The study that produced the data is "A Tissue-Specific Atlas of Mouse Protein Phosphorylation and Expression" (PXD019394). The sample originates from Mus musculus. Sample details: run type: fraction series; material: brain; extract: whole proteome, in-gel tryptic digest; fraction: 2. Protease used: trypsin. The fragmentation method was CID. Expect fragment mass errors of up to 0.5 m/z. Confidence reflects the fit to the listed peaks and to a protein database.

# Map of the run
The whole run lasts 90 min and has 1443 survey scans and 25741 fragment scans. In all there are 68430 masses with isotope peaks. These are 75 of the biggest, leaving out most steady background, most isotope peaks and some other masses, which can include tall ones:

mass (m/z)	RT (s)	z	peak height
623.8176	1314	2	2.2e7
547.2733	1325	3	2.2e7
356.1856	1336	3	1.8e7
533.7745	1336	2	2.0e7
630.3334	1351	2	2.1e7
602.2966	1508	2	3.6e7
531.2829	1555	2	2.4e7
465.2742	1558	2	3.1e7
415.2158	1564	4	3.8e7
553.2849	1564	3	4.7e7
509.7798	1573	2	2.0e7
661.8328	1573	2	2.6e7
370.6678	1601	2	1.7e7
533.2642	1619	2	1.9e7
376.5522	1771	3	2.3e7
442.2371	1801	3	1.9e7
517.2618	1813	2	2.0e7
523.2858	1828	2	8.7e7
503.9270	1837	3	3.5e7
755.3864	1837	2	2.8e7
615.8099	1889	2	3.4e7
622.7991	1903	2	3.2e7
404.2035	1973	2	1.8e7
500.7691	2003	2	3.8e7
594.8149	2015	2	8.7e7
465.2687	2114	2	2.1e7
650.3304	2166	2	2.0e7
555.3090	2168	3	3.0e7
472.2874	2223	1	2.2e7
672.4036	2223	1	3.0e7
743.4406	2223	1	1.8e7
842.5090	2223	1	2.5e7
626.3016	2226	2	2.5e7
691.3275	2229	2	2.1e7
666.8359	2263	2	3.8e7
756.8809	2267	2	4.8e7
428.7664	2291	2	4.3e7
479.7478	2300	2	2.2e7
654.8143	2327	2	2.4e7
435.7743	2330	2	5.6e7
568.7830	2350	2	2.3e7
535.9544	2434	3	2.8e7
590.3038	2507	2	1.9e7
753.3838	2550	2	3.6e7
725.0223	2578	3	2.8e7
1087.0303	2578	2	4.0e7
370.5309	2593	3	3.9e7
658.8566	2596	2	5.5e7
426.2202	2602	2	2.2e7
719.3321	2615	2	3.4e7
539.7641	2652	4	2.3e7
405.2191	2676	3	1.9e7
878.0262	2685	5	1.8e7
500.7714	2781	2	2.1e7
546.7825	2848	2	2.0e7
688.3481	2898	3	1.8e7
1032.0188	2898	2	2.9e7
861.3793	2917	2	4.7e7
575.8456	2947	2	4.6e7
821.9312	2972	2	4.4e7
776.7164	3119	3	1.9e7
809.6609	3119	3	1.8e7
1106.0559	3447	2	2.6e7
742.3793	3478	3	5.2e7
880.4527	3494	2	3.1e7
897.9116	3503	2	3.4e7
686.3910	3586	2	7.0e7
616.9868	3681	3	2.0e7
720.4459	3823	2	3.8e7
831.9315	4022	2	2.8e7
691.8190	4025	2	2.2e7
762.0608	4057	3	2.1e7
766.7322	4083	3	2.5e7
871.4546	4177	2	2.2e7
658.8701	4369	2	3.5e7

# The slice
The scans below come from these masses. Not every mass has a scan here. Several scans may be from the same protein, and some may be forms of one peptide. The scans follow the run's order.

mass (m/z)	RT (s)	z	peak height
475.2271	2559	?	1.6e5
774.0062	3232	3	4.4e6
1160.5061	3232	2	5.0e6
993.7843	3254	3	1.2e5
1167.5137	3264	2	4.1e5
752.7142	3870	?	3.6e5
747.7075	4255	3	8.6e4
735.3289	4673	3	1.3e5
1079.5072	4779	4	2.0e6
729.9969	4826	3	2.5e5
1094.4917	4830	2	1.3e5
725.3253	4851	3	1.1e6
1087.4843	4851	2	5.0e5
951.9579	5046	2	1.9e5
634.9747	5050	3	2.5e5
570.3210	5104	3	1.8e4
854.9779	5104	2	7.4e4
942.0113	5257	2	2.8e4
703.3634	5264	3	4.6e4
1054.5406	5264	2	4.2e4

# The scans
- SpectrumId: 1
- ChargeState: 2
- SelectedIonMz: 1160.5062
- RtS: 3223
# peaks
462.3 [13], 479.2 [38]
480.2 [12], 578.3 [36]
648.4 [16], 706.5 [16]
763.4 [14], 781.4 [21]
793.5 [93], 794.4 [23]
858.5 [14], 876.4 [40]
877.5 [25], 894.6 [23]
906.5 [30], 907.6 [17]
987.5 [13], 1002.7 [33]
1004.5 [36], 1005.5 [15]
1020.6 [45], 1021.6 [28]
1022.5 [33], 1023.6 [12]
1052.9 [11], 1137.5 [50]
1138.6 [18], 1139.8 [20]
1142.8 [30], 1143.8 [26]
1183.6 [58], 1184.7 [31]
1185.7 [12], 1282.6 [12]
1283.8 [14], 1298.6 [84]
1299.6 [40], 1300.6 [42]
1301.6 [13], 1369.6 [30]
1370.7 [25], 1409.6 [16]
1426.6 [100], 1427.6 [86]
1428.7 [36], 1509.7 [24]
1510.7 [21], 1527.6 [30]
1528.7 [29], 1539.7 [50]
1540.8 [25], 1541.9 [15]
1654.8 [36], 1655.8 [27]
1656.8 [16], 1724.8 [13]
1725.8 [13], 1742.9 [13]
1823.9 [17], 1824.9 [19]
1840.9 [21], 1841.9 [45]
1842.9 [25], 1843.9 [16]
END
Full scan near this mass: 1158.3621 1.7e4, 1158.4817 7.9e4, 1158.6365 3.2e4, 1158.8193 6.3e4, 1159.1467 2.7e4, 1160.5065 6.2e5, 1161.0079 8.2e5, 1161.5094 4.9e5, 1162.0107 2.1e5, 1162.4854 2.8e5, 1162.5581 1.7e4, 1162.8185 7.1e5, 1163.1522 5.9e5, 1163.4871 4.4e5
What each peak is:
y4: 479.2
y5 +V: 578.3
y6 +Q: 706.5
y7 +S: 793.5
y8 +L: 906.5
y9 +N: 1020.6
y10 +Y: 1183.6
y11 +D: 1298.6
y12 +A: 1369.6
y13 +G: 1426.6
y14 +L: 1539.7
y15 +D: 1654.8
y17 +GE: 1840.9
y18^2 +Y: 1002.7
y19^2 +T: 1052.9
b5: 480.2
b8 +GED: 781.4
b11 +LGA: 1022.5
b12 +D: 1137.5
b13 +Y: 1300.6
b15 +NL: 1527.6
b17 +SQ: 1742.9
b18 +V: 1841.9
y13-17: 1409.6
b5-18: 462.3
b7-18: 648.4
b8-18: 763.4
b9-18: 876.4
b11-18: 1004.5
b13-18: 1282.6
b15-18: 1509.7
b17-18: 1724.8
b18-18 or y17-17: 1823.9
y7 isotope: 794.4
b9-18 isotope: 877.5
y8 isotope: 907.6
b11-18 isotope: 1005.5
y9 isotope: 1021.6
b11 isotope: 1023.6
b12 isotope: 1138.6
y10 isotope: 1184.7
y11 isotope: 1299.6
b13 isotope: 1301.6
y12 isotope: 1370.7
y13 isotope: 1427.6
b15 isotope: 1528.7
y14 isotope: 1540.8
y15 isotope: 1655.8
b18 isotope: 1842.9
Best candidate: TGGTYGEDLGADYNLSQVC(+57.02)DGK
Confidence in the match: 99%

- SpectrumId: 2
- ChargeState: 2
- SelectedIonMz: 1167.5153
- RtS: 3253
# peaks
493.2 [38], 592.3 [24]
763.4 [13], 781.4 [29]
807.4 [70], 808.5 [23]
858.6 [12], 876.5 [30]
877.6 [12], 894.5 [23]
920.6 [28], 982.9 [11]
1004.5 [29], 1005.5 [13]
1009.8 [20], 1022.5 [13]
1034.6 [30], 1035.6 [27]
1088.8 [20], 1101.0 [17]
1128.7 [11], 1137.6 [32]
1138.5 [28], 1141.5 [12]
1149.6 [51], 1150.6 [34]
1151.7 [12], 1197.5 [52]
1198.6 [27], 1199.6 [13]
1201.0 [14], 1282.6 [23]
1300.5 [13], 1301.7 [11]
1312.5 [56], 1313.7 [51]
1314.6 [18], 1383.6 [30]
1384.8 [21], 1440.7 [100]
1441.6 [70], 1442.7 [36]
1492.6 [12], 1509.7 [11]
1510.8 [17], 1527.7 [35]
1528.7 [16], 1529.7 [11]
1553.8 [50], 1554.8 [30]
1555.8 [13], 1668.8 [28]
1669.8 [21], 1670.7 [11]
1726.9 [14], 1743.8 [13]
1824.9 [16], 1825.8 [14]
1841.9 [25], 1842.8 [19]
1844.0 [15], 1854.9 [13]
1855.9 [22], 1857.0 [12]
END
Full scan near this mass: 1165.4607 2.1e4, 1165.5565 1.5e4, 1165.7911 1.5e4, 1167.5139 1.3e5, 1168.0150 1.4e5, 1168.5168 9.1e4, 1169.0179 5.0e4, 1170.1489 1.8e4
What each peak is: -
Best candidate: none found

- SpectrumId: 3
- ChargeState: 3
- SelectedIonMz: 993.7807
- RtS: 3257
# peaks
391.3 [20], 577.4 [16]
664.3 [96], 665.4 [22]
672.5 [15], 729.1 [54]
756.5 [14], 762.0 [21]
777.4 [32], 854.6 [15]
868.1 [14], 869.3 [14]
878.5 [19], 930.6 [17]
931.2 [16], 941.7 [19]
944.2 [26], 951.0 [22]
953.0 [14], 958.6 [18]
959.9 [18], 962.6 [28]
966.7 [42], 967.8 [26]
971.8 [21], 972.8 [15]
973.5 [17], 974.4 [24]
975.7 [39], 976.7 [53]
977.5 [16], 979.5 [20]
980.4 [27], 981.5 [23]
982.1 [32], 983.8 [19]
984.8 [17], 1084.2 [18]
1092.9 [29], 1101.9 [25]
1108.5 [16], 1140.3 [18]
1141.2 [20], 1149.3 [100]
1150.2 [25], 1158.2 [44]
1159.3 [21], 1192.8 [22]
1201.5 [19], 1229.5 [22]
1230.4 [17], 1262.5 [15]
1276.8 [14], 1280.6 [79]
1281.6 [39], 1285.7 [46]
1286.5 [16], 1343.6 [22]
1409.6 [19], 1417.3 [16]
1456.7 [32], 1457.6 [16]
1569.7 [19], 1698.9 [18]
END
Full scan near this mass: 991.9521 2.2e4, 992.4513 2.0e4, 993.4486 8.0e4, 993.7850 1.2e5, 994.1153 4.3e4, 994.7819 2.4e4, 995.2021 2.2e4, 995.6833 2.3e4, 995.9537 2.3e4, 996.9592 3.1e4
What each peak is:
y3 +DEK: 391.3
y5 +SV: 577.4
y6 +S: 664.3
y7 +L: 777.4
y10 +DDT: 1108.5
y12 +GD: 1280.6
y13 +E: 1409.6
y14^2 +L: 762.0
y18^2: 975.7
b13: 1343.6
b14 +L: 1456.7
b14^2: 729.1
b15 +L: 1569.7
b16 +E: 1698.9
b22^2: 1158.2
b23^2 +S: 1201.5
y12-18: 1262.5
y18-18^2: 966.7
b22-18^2: 1149.3
b23-18^2: 1192.8
b25-18^2: 1285.7
y8 or b17^2: 878.5
y6 isotope: 665.4
y12 isotope: 1281.6
b14 isotope: 1457.6
Best candidate: SQALGNQNSENEALLEGDDDTLSSVDEK picked at isotope +1
Confidence in the match: 85%

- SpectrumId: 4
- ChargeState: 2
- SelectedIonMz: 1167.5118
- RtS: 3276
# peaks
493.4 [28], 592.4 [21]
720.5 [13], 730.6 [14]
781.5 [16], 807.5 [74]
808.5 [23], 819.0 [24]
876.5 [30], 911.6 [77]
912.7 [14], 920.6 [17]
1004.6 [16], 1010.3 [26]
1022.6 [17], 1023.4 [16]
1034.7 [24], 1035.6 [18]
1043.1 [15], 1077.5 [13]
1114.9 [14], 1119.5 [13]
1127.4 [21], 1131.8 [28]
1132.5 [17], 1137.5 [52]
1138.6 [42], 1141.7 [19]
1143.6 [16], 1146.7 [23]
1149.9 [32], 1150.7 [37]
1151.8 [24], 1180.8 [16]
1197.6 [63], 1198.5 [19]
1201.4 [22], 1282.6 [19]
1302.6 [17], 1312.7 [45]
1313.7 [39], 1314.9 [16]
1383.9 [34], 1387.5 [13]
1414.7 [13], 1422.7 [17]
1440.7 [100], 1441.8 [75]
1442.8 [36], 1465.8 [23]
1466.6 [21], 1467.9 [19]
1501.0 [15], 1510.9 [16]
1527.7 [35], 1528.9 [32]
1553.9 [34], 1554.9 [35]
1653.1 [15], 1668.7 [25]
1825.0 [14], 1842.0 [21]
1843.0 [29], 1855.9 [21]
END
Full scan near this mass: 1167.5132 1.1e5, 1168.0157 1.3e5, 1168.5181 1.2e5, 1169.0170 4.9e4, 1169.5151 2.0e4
What each peak is: -
Best candidate: unknown

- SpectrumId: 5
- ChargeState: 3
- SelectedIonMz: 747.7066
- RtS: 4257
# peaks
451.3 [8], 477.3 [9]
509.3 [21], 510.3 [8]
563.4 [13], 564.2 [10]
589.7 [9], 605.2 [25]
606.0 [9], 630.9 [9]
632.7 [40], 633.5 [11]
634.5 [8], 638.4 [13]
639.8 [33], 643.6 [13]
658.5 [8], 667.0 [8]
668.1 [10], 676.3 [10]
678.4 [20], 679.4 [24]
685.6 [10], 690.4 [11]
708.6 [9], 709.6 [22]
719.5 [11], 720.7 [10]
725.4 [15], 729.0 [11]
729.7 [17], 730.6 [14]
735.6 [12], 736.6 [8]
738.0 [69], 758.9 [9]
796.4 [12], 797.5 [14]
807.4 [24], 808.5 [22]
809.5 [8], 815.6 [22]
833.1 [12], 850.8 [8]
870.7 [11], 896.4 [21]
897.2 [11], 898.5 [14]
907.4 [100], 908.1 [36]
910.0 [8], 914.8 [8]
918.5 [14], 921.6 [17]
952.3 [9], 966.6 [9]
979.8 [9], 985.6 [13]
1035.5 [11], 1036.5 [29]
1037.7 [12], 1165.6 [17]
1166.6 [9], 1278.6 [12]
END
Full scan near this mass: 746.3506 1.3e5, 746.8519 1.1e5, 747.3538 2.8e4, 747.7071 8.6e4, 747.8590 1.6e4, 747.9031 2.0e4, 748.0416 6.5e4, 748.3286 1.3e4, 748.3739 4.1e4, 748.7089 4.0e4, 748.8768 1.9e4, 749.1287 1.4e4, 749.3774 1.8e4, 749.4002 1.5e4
What each peak is: -
Best candidate: unassigned

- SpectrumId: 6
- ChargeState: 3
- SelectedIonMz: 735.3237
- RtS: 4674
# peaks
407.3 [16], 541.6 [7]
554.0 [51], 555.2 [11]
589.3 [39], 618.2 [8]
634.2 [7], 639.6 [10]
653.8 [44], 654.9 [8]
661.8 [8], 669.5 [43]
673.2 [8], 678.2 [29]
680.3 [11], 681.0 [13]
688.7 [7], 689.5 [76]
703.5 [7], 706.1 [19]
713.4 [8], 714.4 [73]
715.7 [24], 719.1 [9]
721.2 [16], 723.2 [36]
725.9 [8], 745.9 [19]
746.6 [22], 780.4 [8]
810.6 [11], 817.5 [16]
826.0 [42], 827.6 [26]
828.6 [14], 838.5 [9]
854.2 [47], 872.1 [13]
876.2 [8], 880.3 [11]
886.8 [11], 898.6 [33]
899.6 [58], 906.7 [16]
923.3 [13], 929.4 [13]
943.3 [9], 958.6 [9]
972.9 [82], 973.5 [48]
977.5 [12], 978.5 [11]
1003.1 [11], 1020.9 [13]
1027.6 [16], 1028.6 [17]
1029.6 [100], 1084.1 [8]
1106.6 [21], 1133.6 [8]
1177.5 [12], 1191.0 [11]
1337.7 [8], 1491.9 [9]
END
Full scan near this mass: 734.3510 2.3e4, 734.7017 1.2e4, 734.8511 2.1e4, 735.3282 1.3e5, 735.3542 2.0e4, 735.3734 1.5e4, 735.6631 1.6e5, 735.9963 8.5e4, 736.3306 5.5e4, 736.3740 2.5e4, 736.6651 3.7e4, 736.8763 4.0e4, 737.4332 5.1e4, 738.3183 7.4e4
What each peak is:
y3 +FIK: 407.3
y5 +C(+57.02)F: 714.4
y6 +L: 827.6
y7 +A: 898.6
y8 +E: 1027.6
b9: 977.5
b10 +E: 1106.6
b10^2: 554.0
b11 +A: 1177.5
b11^2: 589.3
b12^2 +E: 653.8
b13^2 +A: 689.5
b14^2 +L: 745.9
b15^2 +C(+57.02): 826.0
b16^2 +F: 899.6
b17^2 +F: 972.9
y6 isotope: 828.6
Best candidate: M(+15.99)TPGC(+71.04)EAEAEAEALC(+57.02)FFIK
Confidence in the match: 65%

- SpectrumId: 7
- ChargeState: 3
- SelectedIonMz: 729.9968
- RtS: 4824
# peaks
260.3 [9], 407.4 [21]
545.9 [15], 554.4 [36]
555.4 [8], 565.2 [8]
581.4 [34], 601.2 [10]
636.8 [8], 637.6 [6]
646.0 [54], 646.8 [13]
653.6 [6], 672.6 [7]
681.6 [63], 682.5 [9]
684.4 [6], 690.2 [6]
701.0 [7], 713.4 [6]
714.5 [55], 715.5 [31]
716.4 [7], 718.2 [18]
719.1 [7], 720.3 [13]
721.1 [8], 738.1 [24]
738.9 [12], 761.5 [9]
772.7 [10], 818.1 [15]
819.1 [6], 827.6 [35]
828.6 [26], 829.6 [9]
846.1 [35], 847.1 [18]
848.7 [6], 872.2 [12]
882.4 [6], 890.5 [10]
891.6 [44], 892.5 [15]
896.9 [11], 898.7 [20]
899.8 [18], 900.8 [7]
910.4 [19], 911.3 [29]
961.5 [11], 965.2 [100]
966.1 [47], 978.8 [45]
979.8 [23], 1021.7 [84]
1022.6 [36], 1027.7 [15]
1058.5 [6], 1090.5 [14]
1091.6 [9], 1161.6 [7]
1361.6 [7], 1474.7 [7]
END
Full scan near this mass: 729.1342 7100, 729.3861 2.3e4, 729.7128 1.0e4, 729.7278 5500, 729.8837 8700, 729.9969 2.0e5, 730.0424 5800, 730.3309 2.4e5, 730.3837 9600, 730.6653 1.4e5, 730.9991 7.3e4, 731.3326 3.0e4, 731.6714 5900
What each peak is:
y2 +IK: 260.3
y3 +F: 407.4
y4 +F: 554.4
y5 +C(+57.02): 714.5
y6 +L: 827.6
y7 +A: 898.7
y8 +E: 1027.7
y17^2: 978.8
b6: 690.2
b7 +A: 761.5
b8 +E: 890.5
b9 +A: 961.5
b10 +E: 1090.5
b10^2: 545.9
b11 +A: 1161.6
b11^2: 581.4
b12^2 +E: 646.0
b13 +A: 1361.6
b13^2: 681.6
b14 +L: 1474.7
b14^2: 738.1
b15^2 +C(+57.02): 818.1
b16^2 +F: 891.6
b17^2 +F: 965.2
b18^2 +I: 1021.7
b12-18^2: 636.8
b16-18^2: 882.4
y4 isotope: 555.4
y5 isotope: 715.5
b10 isotope: 1091.6
Best candidate: MTPGC(+71.04)EAEAEAEALC(+57.02)FFIK
Confidence in the match: 65%

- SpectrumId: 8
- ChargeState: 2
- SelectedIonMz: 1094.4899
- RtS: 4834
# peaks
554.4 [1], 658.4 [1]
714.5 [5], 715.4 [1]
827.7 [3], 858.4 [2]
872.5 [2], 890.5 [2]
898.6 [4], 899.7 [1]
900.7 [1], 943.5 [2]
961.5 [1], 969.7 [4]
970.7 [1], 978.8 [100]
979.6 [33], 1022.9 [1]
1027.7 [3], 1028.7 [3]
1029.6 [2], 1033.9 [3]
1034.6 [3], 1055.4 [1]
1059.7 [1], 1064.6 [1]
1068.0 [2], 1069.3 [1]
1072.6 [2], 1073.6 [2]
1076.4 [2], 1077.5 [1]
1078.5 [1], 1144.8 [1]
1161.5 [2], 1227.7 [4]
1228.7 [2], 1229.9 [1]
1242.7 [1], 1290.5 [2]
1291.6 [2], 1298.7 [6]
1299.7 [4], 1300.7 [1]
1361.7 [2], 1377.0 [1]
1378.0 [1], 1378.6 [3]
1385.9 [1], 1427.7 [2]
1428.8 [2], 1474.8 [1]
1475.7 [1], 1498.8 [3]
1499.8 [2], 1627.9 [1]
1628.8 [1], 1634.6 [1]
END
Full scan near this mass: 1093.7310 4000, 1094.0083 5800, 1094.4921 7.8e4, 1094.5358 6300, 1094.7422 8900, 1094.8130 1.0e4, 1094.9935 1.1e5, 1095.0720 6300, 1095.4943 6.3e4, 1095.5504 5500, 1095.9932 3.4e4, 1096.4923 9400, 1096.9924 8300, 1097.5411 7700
What each peak is:
y5: 714.5
y6 +L: 827.7
y7 +A: 898.6
y8 +E: 1027.7
y10 +EA: 1227.7
y11 +A: 1298.7
y12 +E: 1427.7
y13 +A: 1498.8
y17^2: 978.8
y17-18^2: 969.7
b10-18: 1072.6
y5 isotope: 715.4
y7 isotope: 899.7
b10-18 isotope: 1073.6
y10 isotope: 1228.7
y11 isotope: 1299.7
y12 isotope: 1428.8
y13 isotope: 1499.8
Best candidate: MTPGC(+71.04)EAEAEAEALC(+57.02)FFIK
Confidence in the match: 70%

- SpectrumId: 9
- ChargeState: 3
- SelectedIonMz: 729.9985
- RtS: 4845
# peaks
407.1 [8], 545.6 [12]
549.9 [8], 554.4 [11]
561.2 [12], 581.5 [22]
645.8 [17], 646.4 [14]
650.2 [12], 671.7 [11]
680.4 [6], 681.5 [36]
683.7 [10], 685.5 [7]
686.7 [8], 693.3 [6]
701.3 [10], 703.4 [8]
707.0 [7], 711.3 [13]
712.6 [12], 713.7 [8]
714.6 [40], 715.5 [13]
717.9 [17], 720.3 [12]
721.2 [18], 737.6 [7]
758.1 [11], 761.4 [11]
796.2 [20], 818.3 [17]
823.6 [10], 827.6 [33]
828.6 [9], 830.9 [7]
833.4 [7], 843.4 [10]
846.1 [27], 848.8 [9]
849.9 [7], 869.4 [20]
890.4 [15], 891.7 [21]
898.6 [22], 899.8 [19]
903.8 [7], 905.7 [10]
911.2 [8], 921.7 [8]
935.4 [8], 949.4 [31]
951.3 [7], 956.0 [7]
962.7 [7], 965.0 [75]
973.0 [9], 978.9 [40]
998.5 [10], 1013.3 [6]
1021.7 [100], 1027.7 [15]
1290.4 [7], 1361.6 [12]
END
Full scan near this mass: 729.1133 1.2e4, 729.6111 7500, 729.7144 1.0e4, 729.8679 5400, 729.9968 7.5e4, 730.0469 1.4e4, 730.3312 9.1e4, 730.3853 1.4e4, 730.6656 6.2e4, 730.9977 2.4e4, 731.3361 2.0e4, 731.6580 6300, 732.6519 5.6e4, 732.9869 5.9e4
What each peak is:
y4: 554.4
y6 +LC(+57.02): 827.6
y7 +A: 898.6
y8 +E: 1027.7
y9^2 +A: 549.9
y11^2 +AE: 650.2
y17^2: 978.9
b5: 561.2
b7 +EA: 761.4
b8 +E: 890.4
b11^2 +AEA: 581.5
b12^2 +E: 645.8
b13 +A: 1361.6
b13^2: 681.5
b15^2 +LC(+57.02): 818.3
b16^2 +F: 891.7
b17^2 +F: 965.0
b18^2 +I: 1021.7
b17-18^2: 956.0
y5 or y12^2: 714.6
y6 isotope: 828.6
Best candidate: MTPGC(+71.04)EAEAEAEALC(+57.02)FFIK
Confidence in the match: 65%

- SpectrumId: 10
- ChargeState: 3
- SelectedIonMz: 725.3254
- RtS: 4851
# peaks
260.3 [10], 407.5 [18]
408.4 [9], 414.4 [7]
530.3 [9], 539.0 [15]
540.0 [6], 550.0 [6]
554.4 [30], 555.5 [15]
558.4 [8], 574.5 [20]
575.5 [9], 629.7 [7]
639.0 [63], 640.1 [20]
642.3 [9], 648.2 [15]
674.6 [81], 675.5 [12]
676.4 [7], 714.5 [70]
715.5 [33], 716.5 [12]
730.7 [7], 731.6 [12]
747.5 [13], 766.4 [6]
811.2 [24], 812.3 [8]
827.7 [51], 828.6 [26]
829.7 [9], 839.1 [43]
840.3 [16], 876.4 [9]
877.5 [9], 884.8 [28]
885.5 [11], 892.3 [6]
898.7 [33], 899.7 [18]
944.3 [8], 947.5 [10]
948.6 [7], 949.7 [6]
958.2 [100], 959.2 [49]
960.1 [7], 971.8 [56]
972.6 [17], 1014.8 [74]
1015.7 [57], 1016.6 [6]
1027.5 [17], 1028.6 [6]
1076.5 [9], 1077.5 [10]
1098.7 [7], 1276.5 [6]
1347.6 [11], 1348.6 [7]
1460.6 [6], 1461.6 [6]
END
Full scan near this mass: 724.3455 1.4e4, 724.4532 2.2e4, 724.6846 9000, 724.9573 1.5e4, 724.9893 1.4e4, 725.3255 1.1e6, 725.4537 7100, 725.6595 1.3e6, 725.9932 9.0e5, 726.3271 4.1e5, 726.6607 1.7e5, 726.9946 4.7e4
What each peak is:
y2 +IK: 260.3
y3 +F: 407.5
y4 +F: 554.4
y5 +C(+57.02): 714.5
y6 +L: 827.7
y6^2: 414.4
y7 +A: 898.7
y8 +E: 1027.5
y9 +A: 1098.7
y9^2: 550.0
y17^2: 971.8
b7: 747.5
b8 +E: 876.4
b9 +A: 947.5
b10 +E: 1076.5
b10^2: 539.0
b11^2 +A: 574.5
b12 +E: 1276.5
b12^2: 639.0
b13 +A: 1347.6
b13^2: 674.6
b14 +L: 1460.6
b15^2 +C(+57.02): 811.2
b16^2 +F: 884.8
b17^2 +F: 958.2
b18^2 +I: 1014.8
y15-18^2: 885.5
y4 isotope: 555.5
y5 isotope: 715.5
y6 isotope: 828.6
y7 isotope: 899.7
b9 isotope: 948.6
y8 isotope: 1028.6
b13 isotope: 1348.6
b14 isotope: 1461.6
Best candidate: MTPGC(+57.02)EAEAEAEALC(+57.02)FFIK
Confidence in the match: 99%

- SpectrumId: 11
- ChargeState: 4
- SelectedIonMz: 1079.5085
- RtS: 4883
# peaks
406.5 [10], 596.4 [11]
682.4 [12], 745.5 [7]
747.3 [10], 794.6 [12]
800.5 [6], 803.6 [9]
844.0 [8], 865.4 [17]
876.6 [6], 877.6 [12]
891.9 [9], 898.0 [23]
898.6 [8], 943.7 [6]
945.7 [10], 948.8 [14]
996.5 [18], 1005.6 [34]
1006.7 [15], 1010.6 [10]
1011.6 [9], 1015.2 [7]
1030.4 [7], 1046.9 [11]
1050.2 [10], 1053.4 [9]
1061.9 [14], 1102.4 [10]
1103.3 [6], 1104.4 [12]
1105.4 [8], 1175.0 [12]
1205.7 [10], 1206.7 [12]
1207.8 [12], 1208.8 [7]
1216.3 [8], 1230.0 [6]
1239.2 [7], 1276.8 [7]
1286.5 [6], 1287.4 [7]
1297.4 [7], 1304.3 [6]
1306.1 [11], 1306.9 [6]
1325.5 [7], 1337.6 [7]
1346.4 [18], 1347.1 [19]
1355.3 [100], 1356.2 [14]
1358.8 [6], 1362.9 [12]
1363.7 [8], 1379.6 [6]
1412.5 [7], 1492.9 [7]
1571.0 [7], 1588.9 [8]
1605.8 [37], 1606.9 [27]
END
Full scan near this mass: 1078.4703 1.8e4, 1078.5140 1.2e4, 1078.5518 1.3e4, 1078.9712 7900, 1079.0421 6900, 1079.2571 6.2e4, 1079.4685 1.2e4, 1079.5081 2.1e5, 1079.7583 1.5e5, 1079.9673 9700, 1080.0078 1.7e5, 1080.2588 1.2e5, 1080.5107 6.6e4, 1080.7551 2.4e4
What each peak is: -
Best candidate: not identified

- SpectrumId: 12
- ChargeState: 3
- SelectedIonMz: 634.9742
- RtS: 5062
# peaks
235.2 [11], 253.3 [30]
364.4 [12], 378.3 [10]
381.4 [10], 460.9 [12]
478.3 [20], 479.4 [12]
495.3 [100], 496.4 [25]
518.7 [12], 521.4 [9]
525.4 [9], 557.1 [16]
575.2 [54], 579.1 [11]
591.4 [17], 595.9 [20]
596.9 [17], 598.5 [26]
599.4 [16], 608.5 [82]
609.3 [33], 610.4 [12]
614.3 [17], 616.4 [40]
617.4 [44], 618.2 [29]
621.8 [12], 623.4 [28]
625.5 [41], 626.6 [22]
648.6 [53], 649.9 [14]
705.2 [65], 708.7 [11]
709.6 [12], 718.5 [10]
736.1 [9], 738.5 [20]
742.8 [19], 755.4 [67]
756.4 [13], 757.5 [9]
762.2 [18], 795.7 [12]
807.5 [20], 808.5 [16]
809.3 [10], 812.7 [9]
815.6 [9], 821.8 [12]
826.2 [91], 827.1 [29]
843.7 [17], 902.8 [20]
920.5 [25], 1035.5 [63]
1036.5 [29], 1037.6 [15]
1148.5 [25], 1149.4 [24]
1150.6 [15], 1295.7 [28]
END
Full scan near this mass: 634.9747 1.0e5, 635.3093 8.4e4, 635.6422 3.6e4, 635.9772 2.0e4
What each peak is:
y2 +PH: 253.3
y3 +Q: 381.4
y4 +N: 495.3
y5 +L: 608.5
y6 +F: 755.4
y6^2: 378.3
y10^2: 598.5
b7: 807.5
b8 +L: 920.5
b8^2: 460.9
b9 +D: 1035.5
b10 +L: 1148.5
b10^2: 575.2
b11 +F: 1295.7
b11^2: 648.6
b12^2 +L: 705.2
b13^2 +N: 762.2
b14^2 +Q: 826.2
y2-18: 235.2
y4-17: 478.3
y4 isotope: 496.4
y5 isotope: 609.3
y6 isotope: 756.4
b9 isotope: 1036.5
Best candidate: ISSC(+57.02)MEVLDLFLNQPH
Confidence in the match: 99%

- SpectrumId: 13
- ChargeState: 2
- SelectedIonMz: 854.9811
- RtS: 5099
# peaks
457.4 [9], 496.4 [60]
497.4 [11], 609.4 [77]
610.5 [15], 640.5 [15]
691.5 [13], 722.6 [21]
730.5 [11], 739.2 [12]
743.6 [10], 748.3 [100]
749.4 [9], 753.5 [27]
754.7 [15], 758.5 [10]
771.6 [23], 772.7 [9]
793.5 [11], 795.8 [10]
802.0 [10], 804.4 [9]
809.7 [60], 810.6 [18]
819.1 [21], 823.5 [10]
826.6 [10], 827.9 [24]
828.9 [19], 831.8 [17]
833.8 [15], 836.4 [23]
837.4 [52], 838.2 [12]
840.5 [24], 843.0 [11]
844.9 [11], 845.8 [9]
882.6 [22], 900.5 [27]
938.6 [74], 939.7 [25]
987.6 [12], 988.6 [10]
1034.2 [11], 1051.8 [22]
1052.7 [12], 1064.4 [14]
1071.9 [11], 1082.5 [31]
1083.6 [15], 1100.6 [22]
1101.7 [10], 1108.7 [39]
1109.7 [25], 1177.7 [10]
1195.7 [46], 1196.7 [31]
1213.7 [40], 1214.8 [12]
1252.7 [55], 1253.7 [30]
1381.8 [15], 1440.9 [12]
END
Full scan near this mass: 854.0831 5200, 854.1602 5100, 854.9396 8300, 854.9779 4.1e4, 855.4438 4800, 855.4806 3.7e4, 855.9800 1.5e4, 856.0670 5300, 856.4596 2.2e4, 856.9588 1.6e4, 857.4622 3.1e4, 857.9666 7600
What each peak is:
y4: 496.4
y5 +I: 609.4
y6 +I: 722.6
y7 +S: 809.7
y8 +E: 938.6
y9 +L: 1051.8
y10 +G: 1108.7
y11 +S: 1195.7
y12 +G: 1252.7
y13 +E: 1381.8
y13^2: 691.5
y14^2 +L: 748.3
b4: 457.4
b8: 771.6
b9 +E: 900.5
b10 +S: 987.6
b11 +I: 1100.6
b12 +I: 1213.7
b14 +NI: 1440.9
y11-18: 1177.7
b7-18: 640.5
b8-18: 753.5
y4 isotope: 497.4
y5 isotope: 610.5
b8-18 isotope: 754.7
b8 isotope: 772.7
y7 isotope: 810.6
y8 isotope: 939.7
y9 isotope: 1052.7
b11 isotope: 1101.7
y10 isotope: 1109.7
y11 isotope: 1196.7
b12 isotope: 1214.8
y12 isotope: 1253.7
Best candidate: TLLEGSGLESIINIIH
Confidence in the match: 99%

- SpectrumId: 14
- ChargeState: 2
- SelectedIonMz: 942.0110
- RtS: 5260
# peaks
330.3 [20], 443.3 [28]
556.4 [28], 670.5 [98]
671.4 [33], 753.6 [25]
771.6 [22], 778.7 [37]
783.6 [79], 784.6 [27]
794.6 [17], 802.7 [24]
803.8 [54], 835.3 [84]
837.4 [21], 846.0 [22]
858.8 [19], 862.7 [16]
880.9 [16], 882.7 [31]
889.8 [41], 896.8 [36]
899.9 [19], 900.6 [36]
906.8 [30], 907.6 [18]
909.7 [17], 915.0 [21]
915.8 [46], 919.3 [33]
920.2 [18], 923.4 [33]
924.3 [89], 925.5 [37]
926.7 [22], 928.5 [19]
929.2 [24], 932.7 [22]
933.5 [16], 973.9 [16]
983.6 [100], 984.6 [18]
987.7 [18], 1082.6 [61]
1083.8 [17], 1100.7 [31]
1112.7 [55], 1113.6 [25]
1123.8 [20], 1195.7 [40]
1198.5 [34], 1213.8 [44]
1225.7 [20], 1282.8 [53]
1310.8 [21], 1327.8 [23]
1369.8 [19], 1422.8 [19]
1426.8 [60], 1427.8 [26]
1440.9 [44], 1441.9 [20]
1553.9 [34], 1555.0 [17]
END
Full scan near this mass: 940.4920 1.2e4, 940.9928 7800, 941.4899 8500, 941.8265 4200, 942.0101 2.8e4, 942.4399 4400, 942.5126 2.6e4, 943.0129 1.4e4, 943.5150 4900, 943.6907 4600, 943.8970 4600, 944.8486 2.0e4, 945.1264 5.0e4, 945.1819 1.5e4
Relative to scan 13, the neutral mass is about 174.06 Da heavier. The peaks in common include scan 13's b8, b9, b11, b12 and b14. Moved by the same mass: scan 13's y4 to 670.5 (y6 here), y5 to 783.6 (y7 here), y6 to 896.8 (y8 here), y7 to 983.6 (y9 here), y8 to 1112.7 (y10 here).
What each peak is:
y3 +HSS: 330.3
y4 +I: 443.3
y5 +I: 556.4
y6 +N: 670.5
y7 +I: 783.6
y8 +I: 896.8
y9 +S: 983.6
y10 +E: 1112.7
y11 +L: 1225.7
y12 +G: 1282.8
y13 +S: 1369.8
y14 +G: 1426.8
y15^2 +E: 778.7
y16^2 +L: 835.3
b8: 771.6
b9 +E: 900.6
b11 +SI: 1100.7
b12 +I: 1213.8
b13 +N: 1327.8
b14 +I: 1440.9
b15 +I: 1553.9
b16^2 +H: 846.0
b17^2 +S: 889.8
b8-18: 753.6
b13-17: 1310.8
b14-18: 1422.8
y6 isotope: 671.4
y7 isotope: 784.6
y9 isotope: 984.6
y10 isotope: 1113.6
y14 isotope: 1427.8
b14 isotope: 1441.9
b15 isotope: 1555.0
Best candidate: TLLEGSGLESIINIIHSS
Confidence in the match: 99%

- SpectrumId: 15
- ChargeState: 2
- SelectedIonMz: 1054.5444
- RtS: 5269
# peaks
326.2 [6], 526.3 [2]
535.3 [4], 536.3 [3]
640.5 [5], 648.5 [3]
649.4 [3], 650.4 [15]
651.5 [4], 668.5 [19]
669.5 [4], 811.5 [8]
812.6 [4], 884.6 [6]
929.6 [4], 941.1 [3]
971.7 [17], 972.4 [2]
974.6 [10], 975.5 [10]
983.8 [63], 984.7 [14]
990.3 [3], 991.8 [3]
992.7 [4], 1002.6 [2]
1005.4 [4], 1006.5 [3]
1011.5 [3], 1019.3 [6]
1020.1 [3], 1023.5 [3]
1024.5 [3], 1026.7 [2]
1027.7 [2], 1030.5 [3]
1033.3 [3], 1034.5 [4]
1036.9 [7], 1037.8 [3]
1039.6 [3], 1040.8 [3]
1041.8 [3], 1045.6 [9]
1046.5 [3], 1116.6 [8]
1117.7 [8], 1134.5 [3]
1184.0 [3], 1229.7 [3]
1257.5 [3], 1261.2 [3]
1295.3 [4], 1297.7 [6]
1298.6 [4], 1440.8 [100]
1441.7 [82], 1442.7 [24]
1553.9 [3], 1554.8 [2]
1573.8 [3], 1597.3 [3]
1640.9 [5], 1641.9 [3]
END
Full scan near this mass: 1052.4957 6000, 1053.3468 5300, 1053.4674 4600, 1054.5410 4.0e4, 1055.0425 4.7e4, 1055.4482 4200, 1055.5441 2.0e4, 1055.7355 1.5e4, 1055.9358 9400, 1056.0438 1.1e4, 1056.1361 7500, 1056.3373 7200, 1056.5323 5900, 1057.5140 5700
What each peak is:
y4: 535.3
y5 +I: 648.5
y6 +Y: 811.5
y8 +AY: 1045.6
y10 +LA: 1229.7
y12 +PN: 1440.8
y13 +I: 1553.9
y14 +S: 1640.9
y17^2 +PLD: 983.8
y18^2 +A: 1019.3
b7: 668.5
b10 +PNL: 992.7
b12 +AA: 1134.5
b13 +Y: 1297.7
b15 +YI: 1573.8
b7-18: 650.4
b10-17: 975.5
b12-17: 1117.7
y7 or b10-18: 974.6
b7-18 isotope: 651.5
b7 isotope: 669.5
y6 isotope: 812.6
b13 isotope: 1298.6
y12 isotope: 1441.7
y13 isotope: 1554.8
y14 isotope: 1641.9
Best candidate: AAPLDSIPNLAAYYIDC(+57.02)IK
Confidence in the match: 99%

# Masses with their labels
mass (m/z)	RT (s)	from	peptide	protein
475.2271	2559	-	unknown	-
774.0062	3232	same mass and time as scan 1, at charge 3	TGGTYGEDLGADYNLSQVC(+57.02)DGK	Fasn
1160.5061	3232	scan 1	TGGTYGEDLGADYNLSQVC(+57.02)DGK	Fasn
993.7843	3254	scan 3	SQALGNQNSENEALLEGDDDTLSSVDEK picked at isotope +1	Lrba
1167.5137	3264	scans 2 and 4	unknown	-
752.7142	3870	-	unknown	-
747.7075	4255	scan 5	unknown	-
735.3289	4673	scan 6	M(+15.99)TPGC(+71.04)EAEAEAEALC(+57.02)FFIK (uncertain)	Fasn, if the peptide is right
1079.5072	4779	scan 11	unknown	-
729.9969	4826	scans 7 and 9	MTPGC(+71.04)EAEAEAEALC(+57.02)FFIK (uncertain)	Fasn, if the peptide is right
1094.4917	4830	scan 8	MTPGC(+71.04)EAEAEAEALC(+57.02)FFIK (uncertain)	Fasn, if the peptide is right
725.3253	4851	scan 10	MTPGC(+57.02)EAEAEAEALC(+57.02)FFIK	Fasn
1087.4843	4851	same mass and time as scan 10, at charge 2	MTPGC(+57.02)EAEAEAEALC(+57.02)FFIK	Fasn
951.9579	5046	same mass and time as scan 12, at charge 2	ISSC(+57.02)MEVLDLFLNQPH	Fasn
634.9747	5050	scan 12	ISSC(+57.02)MEVLDLFLNQPH	Fasn
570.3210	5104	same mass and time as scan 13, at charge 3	TLLEGSGLESIINIIH	Fasn
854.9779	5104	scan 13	TLLEGSGLESIINIIH	Fasn
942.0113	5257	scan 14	TLLEGSGLESIINIIHSS	Fasn
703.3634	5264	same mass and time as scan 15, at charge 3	AAPLDSIPNLAAYYIDC(+57.02)IK	Fasn
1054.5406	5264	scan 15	AAPLDSIPNLAAYYIDC(+57.02)IK	Fasn

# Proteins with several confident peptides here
- Scans 1, 10, 12, 13, 14 and 15: 6 peptides of Fatty acid synthase (Fasn, P19096). These scans cover residues 2081-2096, 2269-2287, 2348-2366, 2443-2464 and 2476-2493 of its 2504 residues. Scans 6, 7, 8 and 9 may belong here too.